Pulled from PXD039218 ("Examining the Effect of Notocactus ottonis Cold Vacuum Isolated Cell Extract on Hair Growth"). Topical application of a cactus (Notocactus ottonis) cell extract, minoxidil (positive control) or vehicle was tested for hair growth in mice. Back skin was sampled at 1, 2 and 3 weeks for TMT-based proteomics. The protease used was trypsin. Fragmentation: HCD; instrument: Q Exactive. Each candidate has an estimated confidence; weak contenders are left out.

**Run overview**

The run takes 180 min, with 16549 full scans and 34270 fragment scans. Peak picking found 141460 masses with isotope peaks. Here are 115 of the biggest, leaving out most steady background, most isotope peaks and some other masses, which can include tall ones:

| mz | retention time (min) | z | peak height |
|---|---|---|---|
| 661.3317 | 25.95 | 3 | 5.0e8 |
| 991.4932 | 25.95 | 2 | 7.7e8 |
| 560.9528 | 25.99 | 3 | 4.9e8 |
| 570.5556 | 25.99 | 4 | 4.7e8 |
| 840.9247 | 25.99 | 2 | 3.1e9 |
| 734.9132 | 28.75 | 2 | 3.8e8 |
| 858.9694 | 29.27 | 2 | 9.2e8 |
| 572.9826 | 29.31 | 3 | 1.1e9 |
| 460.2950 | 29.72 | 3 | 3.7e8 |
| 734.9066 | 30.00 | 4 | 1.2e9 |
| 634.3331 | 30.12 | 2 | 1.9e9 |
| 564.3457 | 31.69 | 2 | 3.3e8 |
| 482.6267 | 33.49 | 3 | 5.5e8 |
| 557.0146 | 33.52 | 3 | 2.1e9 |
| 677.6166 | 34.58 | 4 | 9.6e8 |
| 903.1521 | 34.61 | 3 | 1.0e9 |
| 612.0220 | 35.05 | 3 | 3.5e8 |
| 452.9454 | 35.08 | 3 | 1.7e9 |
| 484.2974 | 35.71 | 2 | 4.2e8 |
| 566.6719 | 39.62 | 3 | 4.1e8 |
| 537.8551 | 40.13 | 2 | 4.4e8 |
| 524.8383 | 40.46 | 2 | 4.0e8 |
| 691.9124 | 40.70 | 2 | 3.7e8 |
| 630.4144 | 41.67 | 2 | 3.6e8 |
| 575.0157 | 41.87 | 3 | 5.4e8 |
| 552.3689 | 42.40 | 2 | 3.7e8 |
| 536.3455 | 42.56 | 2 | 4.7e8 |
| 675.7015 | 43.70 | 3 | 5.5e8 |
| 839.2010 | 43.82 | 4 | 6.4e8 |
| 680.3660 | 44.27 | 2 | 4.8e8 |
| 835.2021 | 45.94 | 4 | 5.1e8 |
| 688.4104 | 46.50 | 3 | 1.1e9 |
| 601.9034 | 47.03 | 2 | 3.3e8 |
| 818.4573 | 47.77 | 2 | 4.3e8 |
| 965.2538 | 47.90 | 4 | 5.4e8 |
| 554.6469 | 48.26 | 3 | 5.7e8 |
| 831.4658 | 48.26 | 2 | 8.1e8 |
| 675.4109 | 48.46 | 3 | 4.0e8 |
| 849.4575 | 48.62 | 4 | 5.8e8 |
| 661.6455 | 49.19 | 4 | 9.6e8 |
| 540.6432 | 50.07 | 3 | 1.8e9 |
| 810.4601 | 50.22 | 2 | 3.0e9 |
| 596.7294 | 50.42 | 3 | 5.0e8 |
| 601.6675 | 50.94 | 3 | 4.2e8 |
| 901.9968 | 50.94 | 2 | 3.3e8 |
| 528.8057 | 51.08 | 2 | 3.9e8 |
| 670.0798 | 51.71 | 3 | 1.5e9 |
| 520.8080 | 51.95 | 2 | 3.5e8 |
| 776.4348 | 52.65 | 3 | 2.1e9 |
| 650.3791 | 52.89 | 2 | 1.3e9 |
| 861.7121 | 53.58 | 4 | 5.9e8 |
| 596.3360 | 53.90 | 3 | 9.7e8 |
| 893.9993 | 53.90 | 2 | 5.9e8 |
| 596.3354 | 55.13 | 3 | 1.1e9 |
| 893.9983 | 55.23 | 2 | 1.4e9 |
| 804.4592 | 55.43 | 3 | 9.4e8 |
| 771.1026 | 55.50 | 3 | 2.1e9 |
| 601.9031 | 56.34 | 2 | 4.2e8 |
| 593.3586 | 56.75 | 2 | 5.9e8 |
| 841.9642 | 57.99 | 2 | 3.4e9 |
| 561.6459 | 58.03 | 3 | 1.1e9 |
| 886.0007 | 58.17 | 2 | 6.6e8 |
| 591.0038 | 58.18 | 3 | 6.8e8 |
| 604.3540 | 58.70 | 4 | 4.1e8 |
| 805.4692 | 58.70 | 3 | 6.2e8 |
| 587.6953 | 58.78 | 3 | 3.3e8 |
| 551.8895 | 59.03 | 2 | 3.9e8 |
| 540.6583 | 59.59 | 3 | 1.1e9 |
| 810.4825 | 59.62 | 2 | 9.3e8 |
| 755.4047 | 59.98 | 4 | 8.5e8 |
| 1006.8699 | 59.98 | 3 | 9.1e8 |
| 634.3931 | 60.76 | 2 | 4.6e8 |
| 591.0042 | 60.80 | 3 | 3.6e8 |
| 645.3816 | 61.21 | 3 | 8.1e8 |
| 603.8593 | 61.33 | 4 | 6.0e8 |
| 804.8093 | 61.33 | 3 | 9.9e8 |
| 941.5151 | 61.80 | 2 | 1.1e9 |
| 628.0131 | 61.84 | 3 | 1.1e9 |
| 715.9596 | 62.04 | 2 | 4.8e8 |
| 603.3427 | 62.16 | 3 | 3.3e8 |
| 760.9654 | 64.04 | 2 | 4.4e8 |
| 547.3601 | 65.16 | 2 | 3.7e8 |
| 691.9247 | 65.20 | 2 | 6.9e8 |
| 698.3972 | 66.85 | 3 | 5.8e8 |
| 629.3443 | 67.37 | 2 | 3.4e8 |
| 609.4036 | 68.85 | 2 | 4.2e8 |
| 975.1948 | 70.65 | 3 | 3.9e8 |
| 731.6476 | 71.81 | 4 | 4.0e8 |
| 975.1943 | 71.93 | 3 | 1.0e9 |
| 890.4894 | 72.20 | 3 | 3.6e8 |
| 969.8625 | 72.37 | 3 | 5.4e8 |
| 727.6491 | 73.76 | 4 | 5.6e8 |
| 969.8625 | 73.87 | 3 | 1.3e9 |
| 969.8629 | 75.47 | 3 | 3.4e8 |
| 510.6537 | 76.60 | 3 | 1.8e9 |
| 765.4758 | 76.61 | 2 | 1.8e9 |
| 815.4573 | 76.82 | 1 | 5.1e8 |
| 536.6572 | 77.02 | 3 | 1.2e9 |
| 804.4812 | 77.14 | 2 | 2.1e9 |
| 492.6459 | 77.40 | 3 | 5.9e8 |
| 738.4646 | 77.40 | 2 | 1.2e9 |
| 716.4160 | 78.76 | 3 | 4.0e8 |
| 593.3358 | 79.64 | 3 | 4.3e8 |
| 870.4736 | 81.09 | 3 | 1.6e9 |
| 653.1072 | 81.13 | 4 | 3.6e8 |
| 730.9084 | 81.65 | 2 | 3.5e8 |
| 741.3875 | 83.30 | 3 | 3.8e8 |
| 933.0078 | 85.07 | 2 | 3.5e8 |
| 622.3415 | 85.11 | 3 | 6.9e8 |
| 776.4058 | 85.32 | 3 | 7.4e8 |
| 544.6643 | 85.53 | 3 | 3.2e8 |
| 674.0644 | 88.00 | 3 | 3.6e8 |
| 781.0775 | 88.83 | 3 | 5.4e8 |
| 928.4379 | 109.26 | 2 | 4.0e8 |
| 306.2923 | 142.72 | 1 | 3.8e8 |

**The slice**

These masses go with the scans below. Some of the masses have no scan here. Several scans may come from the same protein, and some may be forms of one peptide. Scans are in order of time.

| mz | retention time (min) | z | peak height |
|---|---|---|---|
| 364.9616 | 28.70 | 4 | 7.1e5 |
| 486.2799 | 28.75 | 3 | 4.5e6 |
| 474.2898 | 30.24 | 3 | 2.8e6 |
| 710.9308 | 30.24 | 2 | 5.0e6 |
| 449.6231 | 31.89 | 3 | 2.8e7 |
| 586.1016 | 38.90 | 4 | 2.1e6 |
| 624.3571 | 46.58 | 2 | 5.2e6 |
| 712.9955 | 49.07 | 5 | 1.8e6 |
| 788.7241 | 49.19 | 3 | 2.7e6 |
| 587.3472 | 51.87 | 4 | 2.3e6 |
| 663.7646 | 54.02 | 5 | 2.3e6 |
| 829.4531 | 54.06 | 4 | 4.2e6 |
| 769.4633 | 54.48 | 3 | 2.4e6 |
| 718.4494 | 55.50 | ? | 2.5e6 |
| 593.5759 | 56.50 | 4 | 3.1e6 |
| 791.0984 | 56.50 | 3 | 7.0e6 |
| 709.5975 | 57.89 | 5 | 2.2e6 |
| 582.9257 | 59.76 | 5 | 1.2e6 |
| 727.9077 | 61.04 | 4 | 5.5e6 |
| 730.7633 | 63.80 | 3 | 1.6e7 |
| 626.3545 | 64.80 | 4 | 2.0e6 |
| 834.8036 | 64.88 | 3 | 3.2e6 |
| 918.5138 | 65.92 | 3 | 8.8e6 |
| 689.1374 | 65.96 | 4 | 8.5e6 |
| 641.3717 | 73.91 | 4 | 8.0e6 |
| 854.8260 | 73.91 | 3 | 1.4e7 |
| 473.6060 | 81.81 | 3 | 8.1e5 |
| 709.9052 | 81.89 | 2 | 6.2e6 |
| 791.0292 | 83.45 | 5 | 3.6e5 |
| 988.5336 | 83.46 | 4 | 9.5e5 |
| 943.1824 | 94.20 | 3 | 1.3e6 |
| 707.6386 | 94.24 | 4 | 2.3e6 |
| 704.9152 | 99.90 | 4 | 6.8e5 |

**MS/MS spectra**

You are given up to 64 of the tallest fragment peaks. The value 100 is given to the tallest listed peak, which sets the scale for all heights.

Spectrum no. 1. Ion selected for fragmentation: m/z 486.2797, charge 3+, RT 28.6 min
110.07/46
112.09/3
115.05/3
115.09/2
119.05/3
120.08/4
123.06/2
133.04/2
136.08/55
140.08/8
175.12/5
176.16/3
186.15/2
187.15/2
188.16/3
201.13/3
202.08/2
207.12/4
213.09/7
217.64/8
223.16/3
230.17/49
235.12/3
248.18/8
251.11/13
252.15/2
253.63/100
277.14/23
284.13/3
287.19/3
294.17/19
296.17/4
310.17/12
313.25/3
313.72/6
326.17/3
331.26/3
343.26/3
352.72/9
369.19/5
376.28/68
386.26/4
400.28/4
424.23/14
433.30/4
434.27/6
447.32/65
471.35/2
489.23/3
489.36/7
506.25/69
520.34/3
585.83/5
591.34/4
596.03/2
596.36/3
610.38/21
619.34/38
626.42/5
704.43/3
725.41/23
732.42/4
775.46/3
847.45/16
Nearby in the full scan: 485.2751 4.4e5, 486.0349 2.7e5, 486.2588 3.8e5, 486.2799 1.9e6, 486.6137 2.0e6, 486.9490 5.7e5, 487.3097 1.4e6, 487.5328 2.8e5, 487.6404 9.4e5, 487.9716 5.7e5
Matched peaks: [(110.07, "Imm-H"), (112.09, "Imm-R-NH3"), (136.08, "Imm-Y"), (213.09, "internal PD"), (230.17, "tag ion"), (253.63, "b4 2+"), (277.14, "b2-NH3"), (294.17, "b2"), (310.17, "b5 2+"), (326.17, "internal PDL"), (369.19, "internal RPD"), (376.28, "y1"), (424.23, "b7 2+"), (447.32, "y2"), (489.23, "b4-NH3"), (506.25, "b4"), (591.34, "a5"), (610.38, "y3"), (619.34, "b5"), (704.43, "a6"), (725.41, "y4"), (732.42, "b6"), (847.45, "b7")]
Putative peptide: HRPDLIDYAK[TMT6plex]
Chance of being right: 0.99
Lower-ranked matches: nothing close

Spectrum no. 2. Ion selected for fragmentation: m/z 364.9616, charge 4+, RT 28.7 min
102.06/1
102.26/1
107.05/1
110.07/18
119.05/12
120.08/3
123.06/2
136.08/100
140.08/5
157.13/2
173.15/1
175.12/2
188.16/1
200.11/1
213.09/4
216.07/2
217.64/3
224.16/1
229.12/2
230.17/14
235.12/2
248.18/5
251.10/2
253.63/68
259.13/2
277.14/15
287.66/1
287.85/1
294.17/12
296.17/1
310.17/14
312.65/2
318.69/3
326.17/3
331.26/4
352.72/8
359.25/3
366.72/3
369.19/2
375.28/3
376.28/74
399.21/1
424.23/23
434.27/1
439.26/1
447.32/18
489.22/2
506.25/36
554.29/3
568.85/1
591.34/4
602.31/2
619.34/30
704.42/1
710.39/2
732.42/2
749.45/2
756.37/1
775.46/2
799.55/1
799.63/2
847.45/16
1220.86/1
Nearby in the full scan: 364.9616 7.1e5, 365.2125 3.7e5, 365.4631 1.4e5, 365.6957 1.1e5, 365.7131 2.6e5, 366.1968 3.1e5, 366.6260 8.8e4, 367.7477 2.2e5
Same neutral mass as scan 1, in a different charge state and at about the same time. Shared peaks include scan 1's b4 2+, b5, b5 2+, b6, b7, b7 2+, y1 and y2.
Matched peaks: [(110.07, "Imm-H"), (136.08, "Imm-Y"), (213.09, "internal PD"), (224.16, "y2 2+"), (229.12, "internal DL"), (230.17, "tag ion"), (253.63, "b4 2+"), (277.14, "b2-NH3"), (294.17, "b2"), (310.17, "b5 2+"), (326.17, "internal PDL"), (359.25, "y1-NH3"), (366.72, "b6 2+"), (369.19, "internal RPD"), (376.28, "y1"), (424.23, "b7 2+"), (439.26, "internal PDLI"), (447.32, "y2"), (489.22, "b4-NH3"), (506.25, "b4"), (554.29, "internal PDLID"), (591.34, "a5"), (602.31, "b5-NH3"), (619.34, "b5"), (704.42, "a6"), (732.42, "b6"), (847.45, "b7")]
Putative peptide: HRPDLIDYAK[TMT6plex]
Chance of being right: 0.99
Lower-ranked matches: nothing close

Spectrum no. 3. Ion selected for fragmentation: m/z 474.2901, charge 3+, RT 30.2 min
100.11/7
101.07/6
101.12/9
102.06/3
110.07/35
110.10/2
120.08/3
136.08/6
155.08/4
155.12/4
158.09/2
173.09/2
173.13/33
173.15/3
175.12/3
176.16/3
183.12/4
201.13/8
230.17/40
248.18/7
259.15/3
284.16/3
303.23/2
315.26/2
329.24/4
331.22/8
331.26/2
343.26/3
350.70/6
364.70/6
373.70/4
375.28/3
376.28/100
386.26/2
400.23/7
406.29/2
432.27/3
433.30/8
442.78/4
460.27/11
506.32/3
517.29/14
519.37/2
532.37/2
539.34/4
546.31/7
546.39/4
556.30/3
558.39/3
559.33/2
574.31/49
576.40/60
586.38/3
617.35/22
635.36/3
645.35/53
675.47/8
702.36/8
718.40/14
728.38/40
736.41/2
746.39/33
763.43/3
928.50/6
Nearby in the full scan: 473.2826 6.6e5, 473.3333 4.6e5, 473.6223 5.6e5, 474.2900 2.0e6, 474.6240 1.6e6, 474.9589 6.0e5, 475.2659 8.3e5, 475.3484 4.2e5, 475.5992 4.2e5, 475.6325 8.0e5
Matched peaks: [(102.06, "Imm-E"), (155.08, "internal AT-H2O"), (173.09, "internal AT"), (173.13, "internal TV-CO"), (183.12, "internal TV-H2O"), (201.13, "internal TV"), (230.17, "tag ion"), (303.23, "a1"), (331.22, "b1"), (376.28, "y1"), (432.27, "a2"), (460.27, "b2"), (517.29, "b3"), (546.31, "a4"), (556.30, "b4-H2O"), (558.39, "y3-H2O"), (574.31, "b4"), (576.40, "y3"), (617.35, "a5"), (645.35, "b5"), (675.47, "y4"), (718.40, "a6"), (728.38, "b6-H2O"), (746.39, "b6"), (928.50, "b8-H2O")]
Putative peptide: [TMT6plex]-TEGGATVTVK[TMT6plex]
Chance of being right: 0.99
Lower-ranked matches: nothing close

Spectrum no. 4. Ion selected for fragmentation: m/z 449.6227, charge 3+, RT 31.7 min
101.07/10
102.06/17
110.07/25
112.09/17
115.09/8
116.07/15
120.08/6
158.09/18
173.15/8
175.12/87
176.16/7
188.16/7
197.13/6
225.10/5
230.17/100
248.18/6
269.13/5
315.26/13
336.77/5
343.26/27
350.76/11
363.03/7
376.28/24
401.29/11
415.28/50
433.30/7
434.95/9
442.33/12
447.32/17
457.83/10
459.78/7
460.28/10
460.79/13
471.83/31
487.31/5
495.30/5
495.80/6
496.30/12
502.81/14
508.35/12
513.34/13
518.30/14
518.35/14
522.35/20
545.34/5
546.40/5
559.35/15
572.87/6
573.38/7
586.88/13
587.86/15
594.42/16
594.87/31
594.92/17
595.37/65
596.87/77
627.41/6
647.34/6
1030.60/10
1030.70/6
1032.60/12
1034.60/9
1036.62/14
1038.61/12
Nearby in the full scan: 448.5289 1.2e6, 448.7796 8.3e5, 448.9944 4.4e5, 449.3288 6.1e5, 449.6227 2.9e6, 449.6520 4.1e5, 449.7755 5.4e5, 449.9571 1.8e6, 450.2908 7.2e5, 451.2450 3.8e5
Matched peaks: [(102.06, "Imm-E"), (112.09, "Imm-R-NH3"), (158.09, "y1-NH3"), (175.12, "y1"), (230.17, "tag ion"), (315.26, "a1"), (343.26, "b1"), (350.76, "b2 2+"), (415.28, "b3 2+"), (471.83, "b4 2+"), (502.81, "y6 2+"), (513.34, "b5-H2O 2+"), (518.30, "y4"), (522.35, "b5 2+"), (586.88, "b6 2+"), (647.34, "y5")]
Putative peptide: [TMT6plex]-IK[TMT6plex]ELTER
Chance of being right: 0.99
Lower-ranked matches: nothing close

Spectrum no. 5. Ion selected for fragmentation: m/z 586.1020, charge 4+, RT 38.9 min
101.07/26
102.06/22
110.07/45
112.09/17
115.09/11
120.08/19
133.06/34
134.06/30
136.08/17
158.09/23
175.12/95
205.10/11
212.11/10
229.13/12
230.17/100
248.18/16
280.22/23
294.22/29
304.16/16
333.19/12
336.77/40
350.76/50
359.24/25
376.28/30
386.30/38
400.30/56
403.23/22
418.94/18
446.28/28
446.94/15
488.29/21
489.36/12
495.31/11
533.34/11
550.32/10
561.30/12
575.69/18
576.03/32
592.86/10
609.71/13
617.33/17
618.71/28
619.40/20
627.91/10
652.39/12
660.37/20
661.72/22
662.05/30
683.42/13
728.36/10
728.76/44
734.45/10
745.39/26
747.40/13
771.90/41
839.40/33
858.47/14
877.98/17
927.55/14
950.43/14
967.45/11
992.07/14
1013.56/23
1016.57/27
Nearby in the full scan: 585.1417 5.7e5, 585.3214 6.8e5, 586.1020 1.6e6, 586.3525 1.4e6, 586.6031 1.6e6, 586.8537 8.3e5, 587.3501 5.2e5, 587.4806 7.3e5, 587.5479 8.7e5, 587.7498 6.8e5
Matched peaks: [(101.07, "Imm-Q"), (102.06, "Imm-E"), (112.09, "Imm-R-NH3"), (158.09, "y1-NH3"), (175.12, "y1"), (229.13, "y2-NH3"), (230.17, "tag ion"), (294.22, "b1 2+"), (350.76, "b2 2+"), (359.24, "y3"), (400.30, "b3 2+"), (418.94, "b7 3+"), (488.29, "y4"), (495.31, "b9 3+"), (575.69, "b11 3+"), (576.03, "b11 3+ M+1"), (617.33, "y5"), (618.71, "b12 3+"), (619.40, "b7-NH3 2+"), (627.91, "b7 2+"), (661.72, "b13 3+"), (662.05, "b13 3+ M+1"), (683.42, "b8-NH3 2+"), (728.36, "y6-NH3"), (745.39, "y6"), (771.90, "y13 2+"), (858.47, "y7"), (877.98, "y15 2+"), (927.55, "b12 2+"), (992.07, "b13 2+")]
Putative peptide: [TMT6plex]-K[TMT6plex]LVPSRDQTLQEELAR
Chance of being right: 0.99
Lower-ranked matches: nothing close

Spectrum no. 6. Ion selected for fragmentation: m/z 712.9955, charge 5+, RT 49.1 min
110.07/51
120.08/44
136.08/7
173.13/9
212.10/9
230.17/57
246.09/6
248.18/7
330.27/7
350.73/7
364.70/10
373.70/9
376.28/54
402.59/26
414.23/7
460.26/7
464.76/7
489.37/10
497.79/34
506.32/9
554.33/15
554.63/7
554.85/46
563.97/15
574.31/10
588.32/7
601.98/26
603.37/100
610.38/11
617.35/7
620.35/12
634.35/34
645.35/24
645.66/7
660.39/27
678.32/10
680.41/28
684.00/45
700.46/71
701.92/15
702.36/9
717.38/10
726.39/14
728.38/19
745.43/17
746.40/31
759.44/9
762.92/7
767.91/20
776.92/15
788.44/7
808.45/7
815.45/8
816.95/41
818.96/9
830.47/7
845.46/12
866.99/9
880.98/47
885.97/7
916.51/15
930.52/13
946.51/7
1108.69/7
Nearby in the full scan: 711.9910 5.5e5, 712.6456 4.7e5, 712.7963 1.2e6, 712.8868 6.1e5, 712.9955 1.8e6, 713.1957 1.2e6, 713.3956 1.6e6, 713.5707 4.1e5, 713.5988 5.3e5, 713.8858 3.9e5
Matched peaks: [(120.08, "Imm-F"), (136.08, "Imm-Y"), (212.10, "internal NP"), (230.17, "tag ion"), (376.28, "y1"), (402.59, "y6 3+"), (460.26, "b2"), (506.32, "y4 2+"), (554.85, "y5 2+"), (574.31, "b4"), (588.32, "internal K[TMT6plex]DD"), (603.37, "y6 2+"), (617.35, "a5"), (645.35, "b5"), (660.39, "y7 2+"), (701.92, "b10 2+"), (728.38, "b6-H2O"), (746.40, "b6"), (759.44, "b11 2+"), (816.95, "b12 2+"), (830.47, "internal PPK[TMT6plex]YD"), (845.46, "b7"), (880.98, "b13 2+"), (930.52, "b14 2+"), (946.51, "b8"), (1108.69, "y5")]
Putative peptide: [TMT6plex]-TEGGATVTVK[TMT6plex]DDQVFSM[Oxidation]NPPK[TMT6plex]YDK[TMT6plex] as its M+1 isotope
Chance of being right: 0.99
Lower-ranked matches: nothing close

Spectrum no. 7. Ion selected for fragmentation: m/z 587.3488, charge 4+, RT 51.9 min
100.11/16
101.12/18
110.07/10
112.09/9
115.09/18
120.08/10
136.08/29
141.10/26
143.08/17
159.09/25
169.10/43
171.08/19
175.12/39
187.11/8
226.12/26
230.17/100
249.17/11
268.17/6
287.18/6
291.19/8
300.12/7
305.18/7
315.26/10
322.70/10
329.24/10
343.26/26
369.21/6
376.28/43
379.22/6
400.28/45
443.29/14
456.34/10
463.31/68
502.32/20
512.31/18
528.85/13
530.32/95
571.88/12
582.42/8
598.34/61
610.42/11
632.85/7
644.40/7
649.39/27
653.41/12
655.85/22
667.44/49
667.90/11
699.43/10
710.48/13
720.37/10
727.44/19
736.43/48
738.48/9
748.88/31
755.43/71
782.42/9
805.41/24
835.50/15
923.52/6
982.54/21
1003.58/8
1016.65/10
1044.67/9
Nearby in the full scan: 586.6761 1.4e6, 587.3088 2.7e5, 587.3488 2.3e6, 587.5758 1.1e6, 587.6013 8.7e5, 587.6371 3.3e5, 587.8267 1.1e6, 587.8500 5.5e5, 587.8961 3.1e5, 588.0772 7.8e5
Matched peaks: [(112.09, "Imm-R-NH3"), (136.08, "Imm-Y"), (175.12, "y1"), (230.17, "tag ion"), (287.18, "y4 2+"), (315.26, "a1"), (343.26, "b1"), (456.34, "b2"), (528.85, "b6 2+"), (699.43, "b5"), (782.42, "y6-NH3")]
Putative peptide: [TMT6plex]-ILAGDK[TMT6plex]NYITPEELRR
Chance of being right: 0.90
Lower-ranked matches: nothing close

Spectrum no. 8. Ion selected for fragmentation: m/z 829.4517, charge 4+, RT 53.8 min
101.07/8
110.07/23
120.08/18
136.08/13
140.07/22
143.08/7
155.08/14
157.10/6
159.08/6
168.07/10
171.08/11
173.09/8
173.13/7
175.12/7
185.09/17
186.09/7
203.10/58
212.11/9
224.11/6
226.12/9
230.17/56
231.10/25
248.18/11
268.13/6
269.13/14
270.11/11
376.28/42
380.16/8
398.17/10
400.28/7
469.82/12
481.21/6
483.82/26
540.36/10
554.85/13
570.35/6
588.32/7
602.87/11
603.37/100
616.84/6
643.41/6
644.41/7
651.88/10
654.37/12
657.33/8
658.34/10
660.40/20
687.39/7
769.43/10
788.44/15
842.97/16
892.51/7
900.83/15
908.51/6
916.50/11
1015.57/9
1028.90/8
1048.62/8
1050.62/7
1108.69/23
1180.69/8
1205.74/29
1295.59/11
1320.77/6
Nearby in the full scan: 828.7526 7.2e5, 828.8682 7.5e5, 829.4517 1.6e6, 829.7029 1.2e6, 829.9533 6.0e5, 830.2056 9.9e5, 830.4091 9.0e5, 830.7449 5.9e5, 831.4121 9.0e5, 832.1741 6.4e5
Matched peaks: [(101.07, "Imm-Q"), (120.08, "Imm-F"), (136.08, "Imm-Y"), (155.08, "internal AT-H2O"), (173.09, "internal AT"), (186.09, "internal GGA"), (203.10, "a2"), (212.11, "internal NP"), (230.17, "tag ion"), (231.10, "b2"), (270.11, "b3-H2O"), (376.28, "y1"), (398.17, "b5-H2O"), (554.85, "y5 2+"), (588.32, "internal K[TMT6plex]DD"), (603.37, "y6 2+"), (651.88, "y7-NH3 2+"), (654.37, "y3"), (660.40, "y7 2+"), (687.39, "internal VK[TMT6plex]DD"), (769.43, "y9 2+"), (842.97, "y10 2+"), (892.51, "y11 2+"), (1028.90, "y22 3+"), (1108.69, "y5"), (1205.74, "y6")]
Putative peptide: TEGGATVTVK[TMT6plex]DDQVFSMNPPK[TMT6plex]YDK[TMT6plex]
Chance of being right: 0.90
Lower-ranked matches: nothing close

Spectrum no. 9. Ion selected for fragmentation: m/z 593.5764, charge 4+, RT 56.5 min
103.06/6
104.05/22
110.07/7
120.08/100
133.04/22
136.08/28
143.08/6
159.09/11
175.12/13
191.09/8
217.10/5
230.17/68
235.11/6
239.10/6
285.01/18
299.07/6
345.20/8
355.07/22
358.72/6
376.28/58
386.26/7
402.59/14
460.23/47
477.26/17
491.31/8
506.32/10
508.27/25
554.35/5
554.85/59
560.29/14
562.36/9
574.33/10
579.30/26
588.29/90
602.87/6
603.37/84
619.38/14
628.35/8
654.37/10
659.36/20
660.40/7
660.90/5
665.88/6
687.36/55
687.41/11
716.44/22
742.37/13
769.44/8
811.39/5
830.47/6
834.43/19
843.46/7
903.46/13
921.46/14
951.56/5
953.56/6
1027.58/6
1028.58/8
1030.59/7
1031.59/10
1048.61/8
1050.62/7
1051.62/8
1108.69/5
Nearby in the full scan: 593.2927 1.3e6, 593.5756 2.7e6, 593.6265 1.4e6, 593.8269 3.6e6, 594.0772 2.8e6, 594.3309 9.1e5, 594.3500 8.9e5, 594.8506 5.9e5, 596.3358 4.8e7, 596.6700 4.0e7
Against scan 8, the neutral mass is about 943.50 Da lighter. Recurring here: that scan's y1, y3, y5, y5 2+, y6 2+ and y9 2+.
Matched peaks: [(104.05, "Imm-M"), (120.08, "Imm-F"), (136.08, "Imm-Y"), (217.10, "internal FS-H2O"), (230.17, "tag ion"), (235.11, "internal FS"), (345.20, "b1"), (376.28, "y1"), (402.59, "y6 3+"), (460.23, "b2"), (491.31, "y2"), (506.32, "y4 2+"), (554.85, "y5 2+"), (560.29, "a3"), (588.29, "b3"), (603.37, "y6 2+"), (654.37, "y3"), (659.36, "a4"), (687.36, "b4"), (769.44, "y9 2+"), (830.47, "internal PPK[TMT6plex]YD"), (834.43, "b5"), (903.46, "b6-H2O"), (921.46, "b6"), (1108.69, "y5")]
Putative peptide: [TMT6plex]-DDQVFSMNPPK[TMT6plex]YDK[TMT6plex]
Chance of being right: 0.99
Lower-ranked matches: nothing close

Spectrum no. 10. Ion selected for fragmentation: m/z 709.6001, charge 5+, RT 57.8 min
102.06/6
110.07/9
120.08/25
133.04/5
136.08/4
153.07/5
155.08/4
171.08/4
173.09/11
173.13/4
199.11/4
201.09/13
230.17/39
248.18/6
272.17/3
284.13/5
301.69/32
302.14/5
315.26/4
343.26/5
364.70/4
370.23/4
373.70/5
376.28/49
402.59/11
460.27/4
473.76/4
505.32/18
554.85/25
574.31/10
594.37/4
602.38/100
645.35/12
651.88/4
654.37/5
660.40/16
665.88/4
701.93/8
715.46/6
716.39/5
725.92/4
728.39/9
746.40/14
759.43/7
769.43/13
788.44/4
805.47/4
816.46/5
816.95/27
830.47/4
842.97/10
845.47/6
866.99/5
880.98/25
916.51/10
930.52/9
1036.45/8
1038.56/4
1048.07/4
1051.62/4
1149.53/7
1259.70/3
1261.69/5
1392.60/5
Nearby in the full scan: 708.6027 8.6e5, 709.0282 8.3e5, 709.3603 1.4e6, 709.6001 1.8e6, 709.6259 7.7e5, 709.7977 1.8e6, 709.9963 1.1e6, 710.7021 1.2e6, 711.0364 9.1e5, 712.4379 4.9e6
Against scan 8, the neutral mass is about 229.19 Da heavier. The peaks in common include that scan's y1, y3, y5 2+, y7 2+, y9 2+ and y10 2+.
Matched peaks: [(102.06, "Imm-E"), (120.08, "Imm-F"), (136.08, "Imm-Y"), (155.08, "internal AT-H2O"), (173.09, "internal AT"), (230.17, "tag ion"), (370.23, "y5 3+"), (376.28, "y1"), (402.59, "y6 3+"), (460.27, "b2"), (554.85, "y5 2+"), (574.31, "b4"), (594.37, "y6-H2O 2+"), (645.35, "b5"), (651.88, "y7-NH3 2+"), (654.37, "y3"), (660.40, "y7 2+"), (701.93, "b10 2+"), (716.39, "internal K[TMT6plex]DDQ"), (725.92, "y8 2+"), (728.39, "b6-H2O"), (746.40, "b6"), (759.43, "b11 2+"), (769.43, "y9 2+"), (816.95, "b12 2+"), (830.47, "internal PPK[TMT6plex]YD"), (842.97, "y10 2+"), (845.47, "b7"), (880.98, "b13 2+"), (930.52, "b14 2+"), (1038.56, "b16-H2O 2+")]
Putative peptide: [TMT6plex]-TEGGATVTVK[TMT6plex]DDQVFSMNPPK[TMT6plex]YDK[TMT6plex]
Chance of being right: 0.99
Lower-ranked matches: nothing close

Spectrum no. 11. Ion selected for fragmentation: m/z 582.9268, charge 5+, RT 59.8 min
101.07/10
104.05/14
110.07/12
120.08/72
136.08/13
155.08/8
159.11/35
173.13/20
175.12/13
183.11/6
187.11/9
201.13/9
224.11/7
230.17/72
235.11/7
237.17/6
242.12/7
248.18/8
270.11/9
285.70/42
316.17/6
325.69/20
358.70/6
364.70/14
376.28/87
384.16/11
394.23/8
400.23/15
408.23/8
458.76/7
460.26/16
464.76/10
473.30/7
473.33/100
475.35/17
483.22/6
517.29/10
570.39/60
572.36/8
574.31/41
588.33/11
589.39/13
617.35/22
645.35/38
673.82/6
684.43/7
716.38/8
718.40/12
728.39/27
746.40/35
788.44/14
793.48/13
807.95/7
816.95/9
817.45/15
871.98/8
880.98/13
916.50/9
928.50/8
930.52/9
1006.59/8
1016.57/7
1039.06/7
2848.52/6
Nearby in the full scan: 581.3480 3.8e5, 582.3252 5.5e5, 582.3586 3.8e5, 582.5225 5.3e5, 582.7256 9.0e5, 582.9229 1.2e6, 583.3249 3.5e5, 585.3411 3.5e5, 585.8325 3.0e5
Matched peaks: [(101.07, "Imm-Q"), (104.05, "Imm-M"), (120.08, "Imm-F"), (173.13, "internal TV-CO"), (183.11, "internal TV-H2O"), (201.13, "internal TV"), (230.17, "tag ion"), (235.11, "internal FS"), (237.17, "y2 2+"), (285.70, "y3 2+"), (376.28, "y1"), (460.26, "b2"), (473.30, "internal K[TMT6plex]D"), (473.33, "y2"), (517.29, "b3"), (570.39, "y3"), (572.36, "internal VK[TMT6plex]D"), (574.31, "b4"), (588.33, "internal K[TMT6plex]DD"), (617.35, "a5"), (645.35, "b5"), (684.43, "y4"), (716.38, "internal K[TMT6plex]DDQ"), (718.40, "a6"), (728.39, "b6-H2O"), (746.40, "b6"), (807.95, "b12-H2O 2+"), (816.95, "b12 2+"), (817.45, "b12 2+ M+1"), (871.98, "b13-H2O 2+"), (880.98, "b13 2+"), (928.50, "b8-H2O"), (930.52, "b14 2+"), (1039.06, "b16-NH3 2+")]
Putative peptide: [TMT6plex]-TEGGATVTVK[TMT6plex]DDQVFSMNPPK[TMT6plex] as its M+2 isotope
Chance of being right: 0.99
Lower-ranked matches: nothing close

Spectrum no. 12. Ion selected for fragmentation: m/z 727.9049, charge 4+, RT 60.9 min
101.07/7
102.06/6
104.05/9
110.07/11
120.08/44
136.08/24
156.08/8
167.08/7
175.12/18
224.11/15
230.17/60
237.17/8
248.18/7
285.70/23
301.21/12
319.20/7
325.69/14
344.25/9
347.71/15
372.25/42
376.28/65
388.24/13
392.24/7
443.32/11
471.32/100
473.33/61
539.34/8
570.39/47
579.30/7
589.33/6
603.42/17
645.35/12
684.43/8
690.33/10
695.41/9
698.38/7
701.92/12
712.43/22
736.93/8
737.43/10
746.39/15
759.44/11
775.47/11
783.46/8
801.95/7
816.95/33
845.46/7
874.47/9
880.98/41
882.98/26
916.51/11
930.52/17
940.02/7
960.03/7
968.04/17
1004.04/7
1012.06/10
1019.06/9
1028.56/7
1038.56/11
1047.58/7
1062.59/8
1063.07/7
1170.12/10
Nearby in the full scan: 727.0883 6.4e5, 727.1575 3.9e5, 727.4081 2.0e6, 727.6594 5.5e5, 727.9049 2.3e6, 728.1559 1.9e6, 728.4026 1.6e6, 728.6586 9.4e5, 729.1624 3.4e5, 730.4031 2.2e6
Against scan 10, the neutral mass is about 635.37 Da lighter. The peaks in common include scan 10's b6, b7, b10 2+, b11 2+, b12 2+, b13 2+, b14 2+ and y1.
Matched peaks: [(101.07, "Imm-Q"), (102.06, "Imm-E"), (104.05, "Imm-M"), (120.08, "Imm-F"), (230.17, "tag ion"), (237.17, "y2 2+"), (285.70, "y3 2+"), (376.28, "y1"), (473.33, "y2"), (570.39, "y3"), (645.35, "b5"), (684.43, "y4"), (701.92, "b10 2+"), (746.39, "b6"), (759.44, "b11 2+"), (816.95, "b12 2+"), (845.46, "b7"), (880.98, "b13 2+"), (930.52, "b14 2+"), (1004.04, "b15 2+"), (1038.56, "b16-H2O 2+"), (1047.58, "b16 2+"), (1170.12, "b18 2+")]
Putative peptide: [TMT6plex]-TEGGATVTVK[TMT6plex]DDQVFSMNPPK[TMT6plex]
Chance of being right: 0.99
Lower-ranked matches: nothing close

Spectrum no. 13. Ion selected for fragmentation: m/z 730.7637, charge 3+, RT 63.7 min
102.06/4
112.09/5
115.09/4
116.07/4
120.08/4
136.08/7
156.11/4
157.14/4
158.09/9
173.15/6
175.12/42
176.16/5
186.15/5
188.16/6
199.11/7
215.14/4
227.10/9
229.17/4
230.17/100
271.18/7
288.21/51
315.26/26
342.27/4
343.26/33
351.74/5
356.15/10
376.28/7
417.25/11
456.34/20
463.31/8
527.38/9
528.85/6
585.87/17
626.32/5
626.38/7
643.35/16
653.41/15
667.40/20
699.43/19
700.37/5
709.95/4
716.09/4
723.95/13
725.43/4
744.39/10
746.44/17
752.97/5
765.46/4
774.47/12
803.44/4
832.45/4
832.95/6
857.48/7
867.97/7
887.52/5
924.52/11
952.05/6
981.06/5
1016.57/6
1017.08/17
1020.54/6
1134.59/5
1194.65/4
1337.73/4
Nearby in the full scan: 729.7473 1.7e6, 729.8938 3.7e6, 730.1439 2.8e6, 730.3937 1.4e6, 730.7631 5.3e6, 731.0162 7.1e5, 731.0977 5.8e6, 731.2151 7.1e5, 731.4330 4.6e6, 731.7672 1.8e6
Compared with scan 7, this peptide measures about 156.10 Da lighter. Shared peaks include that scan's b1, b2, b5, b6 2+ and y1.
Matched peaks: [(102.06, "Imm-E"), (112.09, "Imm-R-NH3"), (136.08, "Imm-Y"), (158.09, "y1-NH3"), (175.12, "y1"), (199.11, "internal TP"), (215.14, "internal IT"), (227.10, "internal PE"), (230.17, "tag ion"), (271.18, "y2-NH3"), (288.21, "y2"), (315.26, "a1"), (343.26, "b1"), (356.15, "internal PEE"), (417.25, "y3"), (456.34, "b2"), (527.38, "b3"), (528.85, "b6 2+"), (585.87, "b7 2+"), (626.32, "y5-NH3"), (643.35, "y5"), (667.40, "b8 2+"), (699.43, "b5"), (723.95, "b9 2+"), (744.39, "y6"), (765.46, "b10-H2O 2+"), (774.47, "b10 2+"), (832.45, "y12 2+"), (832.95, "y12 2+ M+1"), (857.48, "y7"), (867.97, "y13 2+"), (887.52, "b12 2+"), (924.52, "y14 2+"), (952.05, "b13 2+"), (1020.54, "y8"), (1134.59, "y9")]
Putative peptide: [TMT6plex]-ILAGDK[TMT6plex]NYITPEELR
Chance of being right: 0.99
Lower-ranked matches: nothing close

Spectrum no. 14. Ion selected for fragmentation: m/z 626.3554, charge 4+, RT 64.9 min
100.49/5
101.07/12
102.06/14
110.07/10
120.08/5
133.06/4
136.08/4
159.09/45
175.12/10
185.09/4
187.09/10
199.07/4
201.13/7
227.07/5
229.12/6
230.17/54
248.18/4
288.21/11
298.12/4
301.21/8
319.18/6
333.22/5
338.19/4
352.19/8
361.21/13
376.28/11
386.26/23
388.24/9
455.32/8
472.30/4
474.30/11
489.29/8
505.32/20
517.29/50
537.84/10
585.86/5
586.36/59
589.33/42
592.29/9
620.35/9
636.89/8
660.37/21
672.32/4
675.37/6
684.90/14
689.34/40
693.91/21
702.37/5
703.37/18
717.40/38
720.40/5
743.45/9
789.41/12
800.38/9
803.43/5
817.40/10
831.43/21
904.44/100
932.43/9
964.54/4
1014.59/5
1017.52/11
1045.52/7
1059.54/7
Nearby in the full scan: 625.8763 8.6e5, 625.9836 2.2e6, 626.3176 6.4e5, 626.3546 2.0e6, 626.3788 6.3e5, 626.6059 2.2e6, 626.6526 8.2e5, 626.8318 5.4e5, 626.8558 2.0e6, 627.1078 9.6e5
Matched peaks: [(102.06, "Imm-E"), (201.13, "internal LD-CO"), (229.12, "internal LD"), (230.17, "tag ion"), (333.22, "a1"), (361.21, "b1"), (376.28, "y1"), (455.32, "internal PK[TMT6plex]"), (474.30, "b2"), (505.32, "y2"), (537.84, "y5 2+"), (586.36, "y6 2+"), (589.33, "b3"), (620.35, "y3"), (636.89, "y7 2+"), (660.37, "b4"), (684.90, "y8-H2O 2+"), (693.91, "y8 2+"), (717.40, "y4"), (743.45, "y9 2+"), (789.41, "b5"), (904.44, "b6"), (1017.52, "b7")]
Putative peptide: [TMT6plex]-MLDAEDIVNTPK[TMT6plex]PDEK[TMT6plex]
Chance of being right: 0.99
Lower-ranked matches: nothing close

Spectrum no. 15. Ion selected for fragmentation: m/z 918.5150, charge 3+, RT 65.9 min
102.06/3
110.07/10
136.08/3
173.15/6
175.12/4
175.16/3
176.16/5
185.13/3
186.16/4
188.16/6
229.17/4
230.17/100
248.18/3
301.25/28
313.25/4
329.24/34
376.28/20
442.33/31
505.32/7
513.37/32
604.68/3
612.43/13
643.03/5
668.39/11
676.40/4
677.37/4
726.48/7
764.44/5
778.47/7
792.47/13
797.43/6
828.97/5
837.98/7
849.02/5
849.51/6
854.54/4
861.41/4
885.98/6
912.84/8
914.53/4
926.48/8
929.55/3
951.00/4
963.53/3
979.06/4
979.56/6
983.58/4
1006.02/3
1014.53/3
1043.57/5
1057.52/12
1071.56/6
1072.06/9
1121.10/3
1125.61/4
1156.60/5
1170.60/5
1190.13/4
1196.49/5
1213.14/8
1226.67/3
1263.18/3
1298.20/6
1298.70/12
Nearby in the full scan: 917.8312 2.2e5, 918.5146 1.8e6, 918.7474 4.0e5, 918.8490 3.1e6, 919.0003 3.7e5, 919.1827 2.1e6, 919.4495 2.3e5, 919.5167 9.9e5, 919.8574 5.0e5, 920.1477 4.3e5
Matched peaks: [(102.06, "Imm-E"), (136.08, "Imm-Y"), (185.13, "internal LA"), (230.17, "tag ion"), (301.25, "a1"), (329.24, "b1"), (376.28, "y1"), (442.33, "b2"), (505.32, "y2"), (513.37, "b3"), (612.43, "b4"), (668.39, "y3"), (726.48, "b5"), (764.44, "y8 2+"), (792.47, "b10 2+"), (797.43, "y4"), (849.02, "b11 2+"), (849.51, "b11 2+ M+1"), (854.54, "b6"), (885.98, "y10 2+"), (912.84, "p-NH3 3+"), (914.53, "b12 2+"), (926.48, "y5"), (979.06, "b13 2+"), (979.56, "b13 2+ M+1"), (983.58, "b7"), (1006.02, "y12-NH3 2+"), (1014.53, "y12 2+"), (1043.57, "b14 2+"), (1057.52, "y6"), (1071.56, "y13 2+"), (1072.06, "y13 2+ M+1"), (1156.60, "y15 2+"), (1170.60, "y7"), (1213.14, "y16 2+"), (1226.67, "b9")]
Putative peptide: [TMT6plex]-VLAVNQENEK[TMT6plex]LMEEYEK[TMT6plex]
Chance of being right: 0.99
Lower-ranked matches: nothing close

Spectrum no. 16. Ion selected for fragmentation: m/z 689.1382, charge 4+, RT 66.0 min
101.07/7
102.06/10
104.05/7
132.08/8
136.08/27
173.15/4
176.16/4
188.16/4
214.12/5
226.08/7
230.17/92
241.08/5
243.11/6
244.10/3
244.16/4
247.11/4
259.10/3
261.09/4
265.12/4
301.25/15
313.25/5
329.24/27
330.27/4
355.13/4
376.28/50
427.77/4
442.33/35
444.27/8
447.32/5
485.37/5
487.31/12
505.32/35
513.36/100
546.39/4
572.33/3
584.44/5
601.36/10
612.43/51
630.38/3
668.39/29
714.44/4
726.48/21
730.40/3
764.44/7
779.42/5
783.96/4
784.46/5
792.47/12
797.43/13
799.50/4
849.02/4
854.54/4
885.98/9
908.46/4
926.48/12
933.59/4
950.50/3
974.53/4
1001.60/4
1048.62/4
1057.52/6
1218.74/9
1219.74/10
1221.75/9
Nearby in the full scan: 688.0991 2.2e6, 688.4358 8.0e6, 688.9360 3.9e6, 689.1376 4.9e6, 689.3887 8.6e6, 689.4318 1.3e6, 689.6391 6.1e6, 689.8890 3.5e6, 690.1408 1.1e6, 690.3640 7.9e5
Same neutral mass as scan 15, in a different charge state and at about the same time. The peaks in common include scan 15's y1, y2, y3, y4, y5, y6, y8 2+ and y10 2+.
Matched peaks: [(101.07, "Imm-Q"), (102.06, "Imm-E"), (104.05, "Imm-M"), (136.08, "Imm-Y"), (214.12, "internal VN"), (226.08, "internal EN-H2O"), (230.17, "tag ion"), (241.08, "internal EE-H2O"), (243.11, "internal NQ"), (244.10, "internal EN"), (244.16, "y2-H2O 2+"), (259.10, "internal EE"), (261.09, "internal ME"), (301.25, "a1"), (329.24, "b1"), (376.28, "y1"), (442.33, "b2"), (485.37, "a3"), (487.31, "y2-H2O"), (505.32, "y2"), (513.36, "b3"), (584.44, "a4"), (601.36, "internal NEK[TMT6plex]"), (612.43, "b4"), (668.39, "y3"), (714.44, "internal NEK[TMT6plex]L"), (726.48, "b5"), (730.40, "internal ENEK[TMT6plex]"), (764.44, "y8 2+"), (779.42, "y4-H2O"), (783.96, "b10-NH3 2+"), (784.46, "b10-NH3 2+ M+1"), (792.47, "b10 2+"), (797.43, "y4"), (849.02, "b11 2+"), (854.54, "b6"), (885.98, "y10 2+"), (908.46, "y5-H2O"), (926.48, "y5"), (950.50, "y11 2+"), (1057.52, "y6")]
Putative peptide: [TMT6plex]-VLAVNQENEK[TMT6plex]LMEEYEK[TMT6plex]
Chance of being right: 0.99
Lower-ranked matches: nothing close

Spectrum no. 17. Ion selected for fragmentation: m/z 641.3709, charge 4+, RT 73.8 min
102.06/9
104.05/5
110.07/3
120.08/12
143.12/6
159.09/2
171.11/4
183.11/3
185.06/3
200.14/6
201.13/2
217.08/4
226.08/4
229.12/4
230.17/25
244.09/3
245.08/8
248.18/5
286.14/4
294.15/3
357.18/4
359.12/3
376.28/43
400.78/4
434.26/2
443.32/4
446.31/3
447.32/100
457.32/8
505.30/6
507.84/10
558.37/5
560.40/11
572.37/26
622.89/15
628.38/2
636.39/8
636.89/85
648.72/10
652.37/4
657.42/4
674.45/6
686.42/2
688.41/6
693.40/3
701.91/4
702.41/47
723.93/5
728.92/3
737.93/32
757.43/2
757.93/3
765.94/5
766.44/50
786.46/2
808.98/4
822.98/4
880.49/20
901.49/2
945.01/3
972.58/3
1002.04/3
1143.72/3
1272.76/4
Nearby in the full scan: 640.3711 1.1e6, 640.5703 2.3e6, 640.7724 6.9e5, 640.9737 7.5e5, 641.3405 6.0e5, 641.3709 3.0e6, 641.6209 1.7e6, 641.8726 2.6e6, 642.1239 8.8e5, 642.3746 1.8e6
Matched peaks: [(102.06, "Imm-E"), (104.05, "Imm-M"), (143.12, "internal GL-CO"), (171.11, "internal GL"), (201.13, "internal LD-CO"), (217.08, "internal DE-CO"), (226.08, "internal EN-H2O"), (229.12, "internal LD"), (230.17, "tag ion"), (244.09, "internal EN"), (245.08, "internal DE"), (286.14, "internal GLD"), (357.18, "internal ENI"), (359.12, "internal DEN"), (376.28, "y1"), (400.78, "b3 2+"), (447.32, "y2"), (457.32, "b4 2+"), (507.84, "b5 2+"), (560.40, "y3"), (572.37, "b6 2+"), (636.89, "b7 2+"), (657.42, "y4-NH3"), (674.45, "y4"), (693.40, "b8-H2O 2+"), (702.41, "b8 2+"), (728.92, "b9-H2O 2+"), (737.93, "b9 2+"), (757.43, "b10-H2O 2+"), (757.93, "b10-NH3 2+"), (766.44, "b10 2+"), (786.46, "y5-NH3"), (822.98, "b11 2+"), (880.49, "b12 2+"), (901.49, "y6-NH3"), (945.01, "b13 2+"), (1002.04, "b14 2+"), (1143.72, "b6"), (1272.76, "b7")]
Putative peptide: [TMT6plex]-VK[TMT6plex]NLTEEMAGLDENIAK[TMT6plex]
Chance of being right: 0.99
Lower-ranked matches: nothing close

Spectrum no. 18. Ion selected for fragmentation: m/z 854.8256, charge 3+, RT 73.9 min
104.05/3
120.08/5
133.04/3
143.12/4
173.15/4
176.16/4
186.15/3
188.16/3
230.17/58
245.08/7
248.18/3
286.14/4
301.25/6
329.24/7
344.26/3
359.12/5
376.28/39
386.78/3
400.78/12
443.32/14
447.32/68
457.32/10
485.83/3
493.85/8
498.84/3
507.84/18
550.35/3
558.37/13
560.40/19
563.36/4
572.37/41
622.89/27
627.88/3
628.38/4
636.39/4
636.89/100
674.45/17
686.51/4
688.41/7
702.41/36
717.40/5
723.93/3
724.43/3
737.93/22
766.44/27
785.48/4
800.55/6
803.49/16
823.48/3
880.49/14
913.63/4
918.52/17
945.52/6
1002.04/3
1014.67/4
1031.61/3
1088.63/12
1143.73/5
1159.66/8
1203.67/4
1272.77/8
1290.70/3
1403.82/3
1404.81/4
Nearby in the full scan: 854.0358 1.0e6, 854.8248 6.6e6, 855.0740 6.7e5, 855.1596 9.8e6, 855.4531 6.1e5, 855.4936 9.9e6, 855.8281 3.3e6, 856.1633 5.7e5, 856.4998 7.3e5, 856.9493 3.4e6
Same neutral mass as scan 17, at another charge and at about the same time. The peaks in common include that scan's b9 2+, b10 2+, b12 2+, b14 2+, y1, y2, y3 and y4.
Matched peaks: [(104.05, "Imm-M"), (230.17, "tag ion"), (245.08, "internal DE"), (286.14, "internal GLD"), (301.25, "a1"), (329.24, "b1"), (359.12, "internal DEN"), (376.28, "y1"), (400.78, "b3 2+"), (447.32, "y2"), (457.32, "b4 2+"), (498.84, "b5-H2O 2+"), (507.84, "b5 2+"), (560.40, "y3"), (563.36, "b6-H2O 2+"), (572.37, "b6 2+"), (627.88, "b7-H2O 2+"), (628.38, "b7-NH3 2+"), (636.89, "b7 2+"), (674.45, "y4"), (686.51, "b2"), (702.41, "b8 2+"), (737.93, "b9 2+"), (766.44, "b10 2+"), (785.48, "y5-H2O"), (800.55, "b3"), (803.49, "y5"), (880.49, "b12 2+"), (913.63, "b4"), (918.52, "y6"), (1002.04, "b14 2+"), (1014.67, "b5"), (1031.61, "y7"), (1088.63, "y8"), (1143.73, "b6"), (1159.66, "y9"), (1272.77, "b7"), (1290.70, "y10"), (1403.82, "b8"), (1404.81, "b8 M+1")]
Putative peptide: [TMT6plex]-VK[TMT6plex]NLTEEMAGLDENIAK[TMT6plex]
Chance of being right: 0.99
Lower-ranked matches: nothing close

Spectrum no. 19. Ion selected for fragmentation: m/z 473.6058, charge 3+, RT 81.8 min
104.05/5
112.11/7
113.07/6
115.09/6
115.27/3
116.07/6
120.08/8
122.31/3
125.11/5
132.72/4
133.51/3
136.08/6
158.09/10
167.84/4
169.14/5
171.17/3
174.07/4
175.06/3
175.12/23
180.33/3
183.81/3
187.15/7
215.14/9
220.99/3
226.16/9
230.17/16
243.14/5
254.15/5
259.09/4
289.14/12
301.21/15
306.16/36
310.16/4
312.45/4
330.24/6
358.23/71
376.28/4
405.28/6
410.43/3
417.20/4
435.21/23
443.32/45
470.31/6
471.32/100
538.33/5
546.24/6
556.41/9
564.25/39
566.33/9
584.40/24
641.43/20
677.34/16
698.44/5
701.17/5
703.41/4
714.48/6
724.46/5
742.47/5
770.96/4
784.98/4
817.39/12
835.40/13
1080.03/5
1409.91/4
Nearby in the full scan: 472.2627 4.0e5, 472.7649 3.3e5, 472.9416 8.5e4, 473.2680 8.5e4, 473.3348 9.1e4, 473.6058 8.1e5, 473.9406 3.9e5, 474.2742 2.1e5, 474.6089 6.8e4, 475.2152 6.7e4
Matched peaks: [(104.05, "Imm-M"), (158.09, "y1-NH3"), (175.12, "y1"), (187.15, "internal TL-CO"), (215.14, "internal TL"), (230.17, "tag ion"), (243.14, "internal LE"), (259.09, "internal EE"), (289.14, "y2-NH3"), (301.21, "b1"), (306.16, "y2"), (330.24, "a2"), (358.23, "b2"), (417.20, "y3-H2O"), (435.21, "y3"), (443.32, "a3"), (471.32, "b3"), (546.24, "y4-H2O"), (556.41, "a4"), (564.25, "y4"), (584.40, "b4"), (641.43, "b5"), (677.34, "y5"), (714.48, "a6"), (724.46, "b6-H2O"), (742.47, "b6"), (817.39, "y7-H2O"), (835.40, "y7")]
Putative peptide: [TMT6plex]-AGLLGTLEEMR
Chance of being right: 0.99
Lower-ranked matches: nothing close

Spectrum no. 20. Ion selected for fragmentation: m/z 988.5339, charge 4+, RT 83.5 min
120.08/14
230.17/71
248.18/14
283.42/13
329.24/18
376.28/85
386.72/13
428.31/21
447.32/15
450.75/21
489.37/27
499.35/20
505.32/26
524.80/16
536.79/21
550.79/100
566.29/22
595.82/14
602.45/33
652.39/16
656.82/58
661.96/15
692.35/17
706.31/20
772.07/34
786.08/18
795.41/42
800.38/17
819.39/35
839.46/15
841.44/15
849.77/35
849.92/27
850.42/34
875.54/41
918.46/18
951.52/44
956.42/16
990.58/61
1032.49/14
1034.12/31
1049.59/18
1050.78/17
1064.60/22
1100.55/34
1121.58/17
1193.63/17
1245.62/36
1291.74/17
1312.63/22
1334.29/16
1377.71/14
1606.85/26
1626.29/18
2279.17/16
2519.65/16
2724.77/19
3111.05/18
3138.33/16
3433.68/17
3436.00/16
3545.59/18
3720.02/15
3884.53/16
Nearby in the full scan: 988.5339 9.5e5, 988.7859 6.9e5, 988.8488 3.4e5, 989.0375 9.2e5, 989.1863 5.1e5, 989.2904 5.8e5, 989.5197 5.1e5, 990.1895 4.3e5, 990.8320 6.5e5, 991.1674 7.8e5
Matched peaks: [(230.17, "tag ion"), (376.28, "y1"), (386.72, "b4 2+"), (450.75, "b5 2+"), (489.37, "y2"), (550.79, "b7 2+"), (602.45, "y3"), (656.82, "b9 2+"), (795.41, "b18 3+"), (800.38, "b12 2+"), (849.77, "b19 3+"), (849.92, "b13 2+"), (850.42, "b13 2+ M+1"), (875.54, "y6"), (990.58, "y7"), (1034.12, "y15 2+"), (1100.55, "b7"), (1121.58, "b16 2+"), (1291.74, "y10"), (1312.63, "b9")]
Putative peptide: [TMT6plex]-QREEQAEPDGTEVADK[TMT6plex]AAYLTSLN[Deamidated]SADLLK[TMT6plex]
Chance of being right: 0.99
Lower-ranked matches: nothing close

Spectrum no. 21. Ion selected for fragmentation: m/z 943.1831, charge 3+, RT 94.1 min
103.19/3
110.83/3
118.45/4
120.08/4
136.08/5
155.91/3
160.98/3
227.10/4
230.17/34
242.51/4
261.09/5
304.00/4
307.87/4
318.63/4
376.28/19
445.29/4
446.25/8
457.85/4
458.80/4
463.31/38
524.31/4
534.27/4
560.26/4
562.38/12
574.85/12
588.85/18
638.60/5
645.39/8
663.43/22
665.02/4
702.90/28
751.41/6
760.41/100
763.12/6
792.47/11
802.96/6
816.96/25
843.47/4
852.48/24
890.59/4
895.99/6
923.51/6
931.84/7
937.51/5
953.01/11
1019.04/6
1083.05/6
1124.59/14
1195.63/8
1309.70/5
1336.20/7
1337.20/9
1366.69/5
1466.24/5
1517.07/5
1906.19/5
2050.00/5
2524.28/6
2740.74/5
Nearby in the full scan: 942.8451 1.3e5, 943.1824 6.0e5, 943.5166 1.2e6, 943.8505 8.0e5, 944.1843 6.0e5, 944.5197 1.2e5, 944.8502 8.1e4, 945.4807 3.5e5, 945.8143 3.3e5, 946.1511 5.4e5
Matched peaks: [(230.17, "tag ion"), (261.09, "internal ME"), (376.28, "y1"), (446.25, "b2"), (458.80, "b4 2+"), (463.31, "y2"), (562.38, "y3"), (588.85, "b6 2+"), (645.39, "b7 2+"), (663.43, "y4"), (702.90, "b8 2+"), (751.41, "b9-H2O 2+"), (760.41, "b9 2+"), (792.47, "y5"), (816.96, "b10 2+"), (843.47, "b11-H2O 2+"), (852.48, "b11 2+"), (895.99, "b12 2+"), (923.51, "y6"), (937.51, "p-NH3 3+"), (953.01, "b13 2+"), (1083.05, "b15 2+"), (1124.59, "y8"), (1195.63, "y9")]
Putative peptide: [TMT6plex]-SELK[TMT6plex]MEIDDLASNMETVSK[TMT6plex]
Chance of being right: 0.99
Lower-ranked matches: nothing close

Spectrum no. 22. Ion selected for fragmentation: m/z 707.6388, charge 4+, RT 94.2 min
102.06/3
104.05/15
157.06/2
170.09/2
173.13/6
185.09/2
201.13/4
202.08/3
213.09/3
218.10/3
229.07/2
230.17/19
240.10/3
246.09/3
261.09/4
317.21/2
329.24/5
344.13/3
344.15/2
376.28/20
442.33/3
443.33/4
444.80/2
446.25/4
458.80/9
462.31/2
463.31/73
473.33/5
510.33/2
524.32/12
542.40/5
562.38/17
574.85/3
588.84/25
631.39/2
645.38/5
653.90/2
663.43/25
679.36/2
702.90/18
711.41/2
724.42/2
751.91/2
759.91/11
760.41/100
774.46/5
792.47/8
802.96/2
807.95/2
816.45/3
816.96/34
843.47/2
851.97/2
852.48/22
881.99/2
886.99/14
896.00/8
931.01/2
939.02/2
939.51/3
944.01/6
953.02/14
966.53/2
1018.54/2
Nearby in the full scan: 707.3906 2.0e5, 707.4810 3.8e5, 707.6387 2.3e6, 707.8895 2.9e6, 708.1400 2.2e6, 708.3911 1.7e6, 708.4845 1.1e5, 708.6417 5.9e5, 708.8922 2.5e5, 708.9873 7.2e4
Same neutral mass as scan 21, at another charge and at about the same time. Shared peaks include that scan's b11 2+, b12 2+, b13 2+, y1, y2, y3, y4 and y5.
Matched peaks: [(102.06, "Imm-E"), (104.05, "Imm-M"), (173.13, "internal TV-CO"), (201.13, "internal TV"), (202.08, "internal SN"), (218.10, "internal NM-CO"), (230.17, "tag ion"), (246.09, "internal NM"), (261.09, "internal ME"), (317.21, "b1"), (344.15, "internal IDD"), (376.28, "y1"), (446.25, "b2"), (458.80, "b4 2+"), (463.31, "y2"), (524.32, "b5 2+"), (562.38, "y3"), (588.84, "b6 2+"), (645.38, "b7 2+"), (663.43, "y4"), (702.90, "b8 2+"), (760.41, "b9 2+"), (774.46, "y5-H2O"), (792.47, "y5"), (807.95, "b10-H2O 2+"), (816.96, "b10 2+"), (843.47, "b11-H2O 2+"), (852.48, "b11 2+"), (886.99, "b12-H2O 2+"), (896.00, "b12 2+"), (944.01, "b13-H2O 2+"), (953.02, "b13 2+"), (1018.54, "b14 2+")]
Putative peptide: [TMT6plex]-SELK[TMT6plex]MEIDDLASNMETVSK[TMT6plex]
Chance of being right: 0.99
Lower-ranked matches: nothing close

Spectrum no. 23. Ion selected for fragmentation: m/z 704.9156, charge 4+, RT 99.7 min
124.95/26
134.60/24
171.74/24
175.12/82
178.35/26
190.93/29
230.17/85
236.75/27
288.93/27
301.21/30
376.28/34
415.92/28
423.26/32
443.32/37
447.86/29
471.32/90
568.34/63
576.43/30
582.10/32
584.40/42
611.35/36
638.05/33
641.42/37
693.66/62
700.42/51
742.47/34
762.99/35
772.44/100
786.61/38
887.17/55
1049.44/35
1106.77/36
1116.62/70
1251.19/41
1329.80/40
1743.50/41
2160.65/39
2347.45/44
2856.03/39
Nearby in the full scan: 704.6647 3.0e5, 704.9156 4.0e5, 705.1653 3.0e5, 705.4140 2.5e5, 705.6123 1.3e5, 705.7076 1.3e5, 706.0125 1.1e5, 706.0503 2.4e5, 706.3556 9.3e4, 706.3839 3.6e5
Matched peaks: [(175.12, "y1"), (230.17, "tag ion"), (301.21, "b1"), (443.32, "a3"), (471.32, "b3"), (568.34, "y12 3+"), (584.40, "b4"), (611.35, "y13 3+"), (641.42, "b5"), (700.42, "p-NH3 4+"), (742.47, "b6"), (1116.62, "y17 2+")]
Putative peptide: [TMT6plex]-AGLLGTLEEMRDEK[TMT6plex]LAQLITR as its M+1 isotope
Chance of being right: 0.90
Lower-ranked matches: nothing close

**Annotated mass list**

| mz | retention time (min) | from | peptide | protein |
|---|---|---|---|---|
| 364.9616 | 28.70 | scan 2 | HRPDLIDYAK[TMT6plex] | Actn3 |
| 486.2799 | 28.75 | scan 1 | HRPDLIDYAK[TMT6plex] | Actn3 |
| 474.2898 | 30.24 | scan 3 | [TMT6plex]-TEGGATVTVK[TMT6plex] | Myh4 |
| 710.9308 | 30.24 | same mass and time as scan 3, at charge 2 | [TMT6plex]-TEGGATVTVK[TMT6plex] | Myh4 |
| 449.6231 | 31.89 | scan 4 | [TMT6plex]-IK[TMT6plex]ELTER | Myh4 |
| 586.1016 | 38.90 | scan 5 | [TMT6plex]-K[TMT6plex]LVPSRDQTLQEELAR | Actn3 |
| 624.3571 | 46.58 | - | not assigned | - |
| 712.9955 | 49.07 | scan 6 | [TMT6plex]-TEGGATVTVK[TMT6plex]DDQVFSM[Oxidation]NPPK[TMT6plex]YDK[TMT6plex] as its M+1 isotope | Myh4 |
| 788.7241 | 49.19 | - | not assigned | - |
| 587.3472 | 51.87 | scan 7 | [TMT6plex]-ILAGDK[TMT6plex]NYITPEELRR | Actn3 |
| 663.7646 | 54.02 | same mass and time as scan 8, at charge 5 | TEGGATVTVK[TMT6plex]DDQVFSMNPPK[TMT6plex]YDK[TMT6plex] | Myh4 |
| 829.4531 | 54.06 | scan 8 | TEGGATVTVK[TMT6plex]DDQVFSMNPPK[TMT6plex]YDK[TMT6plex] | Myh4 |
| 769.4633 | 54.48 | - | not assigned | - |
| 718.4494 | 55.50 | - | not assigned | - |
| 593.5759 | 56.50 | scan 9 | [TMT6plex]-DDQVFSMNPPK[TMT6plex]YDK[TMT6plex] | Myh4 |
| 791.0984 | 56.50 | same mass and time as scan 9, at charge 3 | [TMT6plex]-DDQVFSMNPPK[TMT6plex]YDK[TMT6plex] | Myh4 |
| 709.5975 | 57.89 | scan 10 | [TMT6plex]-TEGGATVTVK[TMT6plex]DDQVFSMNPPK[TMT6plex]YDK[TMT6plex] | Myh4 |
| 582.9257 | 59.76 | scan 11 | [TMT6plex]-TEGGATVTVK[TMT6plex]DDQVFSMNPPK[TMT6plex] as its M+2 isotope | Myh4 |
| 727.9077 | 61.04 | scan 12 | [TMT6plex]-TEGGATVTVK[TMT6plex]DDQVFSMNPPK[TMT6plex] | Myh4 |
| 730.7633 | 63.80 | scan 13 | [TMT6plex]-ILAGDK[TMT6plex]NYITPEELR | Actn3 |
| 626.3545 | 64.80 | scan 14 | [TMT6plex]-MLDAEDIVNTPK[TMT6plex]PDEK[TMT6plex] | Actn3 |
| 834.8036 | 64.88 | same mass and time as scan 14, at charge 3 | [TMT6plex]-MLDAEDIVNTPK[TMT6plex]PDEK[TMT6plex] | Actn3 |
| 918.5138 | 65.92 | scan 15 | [TMT6plex]-VLAVNQENEK[TMT6plex]LMEEYEK[TMT6plex] | Actn3 |
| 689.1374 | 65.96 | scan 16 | [TMT6plex]-VLAVNQENEK[TMT6plex]LMEEYEK[TMT6plex] | Actn3 |
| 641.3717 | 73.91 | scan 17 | [TMT6plex]-VK[TMT6plex]NLTEEMAGLDENIAK[TMT6plex] | Myh4 (or a close relative) |
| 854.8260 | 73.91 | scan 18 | [TMT6plex]-VK[TMT6plex]NLTEEMAGLDENIAK[TMT6plex] | Myh4 (or a close relative) |
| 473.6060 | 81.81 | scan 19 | [TMT6plex]-AGLLGTLEEMR | Myh4 (or a close relative) |
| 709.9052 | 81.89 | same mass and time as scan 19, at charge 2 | [TMT6plex]-AGLLGTLEEMR | Myh4 (or a close relative) |
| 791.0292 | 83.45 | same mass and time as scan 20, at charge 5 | [TMT6plex]-QREEQAEPDGTEVADK[TMT6plex]AAYLTSLN[Deamidated]SADLLK[TMT6plex] | Myh4 |
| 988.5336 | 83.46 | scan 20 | [TMT6plex]-QREEQAEPDGTEVADK[TMT6plex]AAYLTSLN[Deamidated]SADLLK[TMT6plex] | Myh4 |
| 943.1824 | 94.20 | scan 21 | [TMT6plex]-SELK[TMT6plex]MEIDDLASNMETVSK[TMT6plex] | Myh4 |
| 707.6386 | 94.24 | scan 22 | [TMT6plex]-SELK[TMT6plex]MEIDDLASNMETVSK[TMT6plex] | Myh4 |
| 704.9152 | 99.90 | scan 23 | [TMT6plex]-AGLLGTLEEMRDEK[TMT6plex]LAQLITR as its M+1 isotope | Myh4 |

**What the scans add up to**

- Scans 1, 2, 5, 7, 13, 14, 15 and 16: 6 peptides of Alpha-actinin-3 (Actn3, O88990, Mus musculus). These scans cover residues 199-208, 234-249, 278-294, 622-637 and 843-858 of its 900 residues.
- Scans 3, 4, 6, 8, 9, 10, 11, 12, 17, 18, 19, 20, 21, 22 and 23: 10 peptides of Myosin-4 (Myh4, Q5SX39, Mus musculus). These scans cover residues 64-87, 371-400, 771-791, 923-929, 979-995 and 1226-1244 of its 1939 residues. 2 of the peptides could also come from a close relative.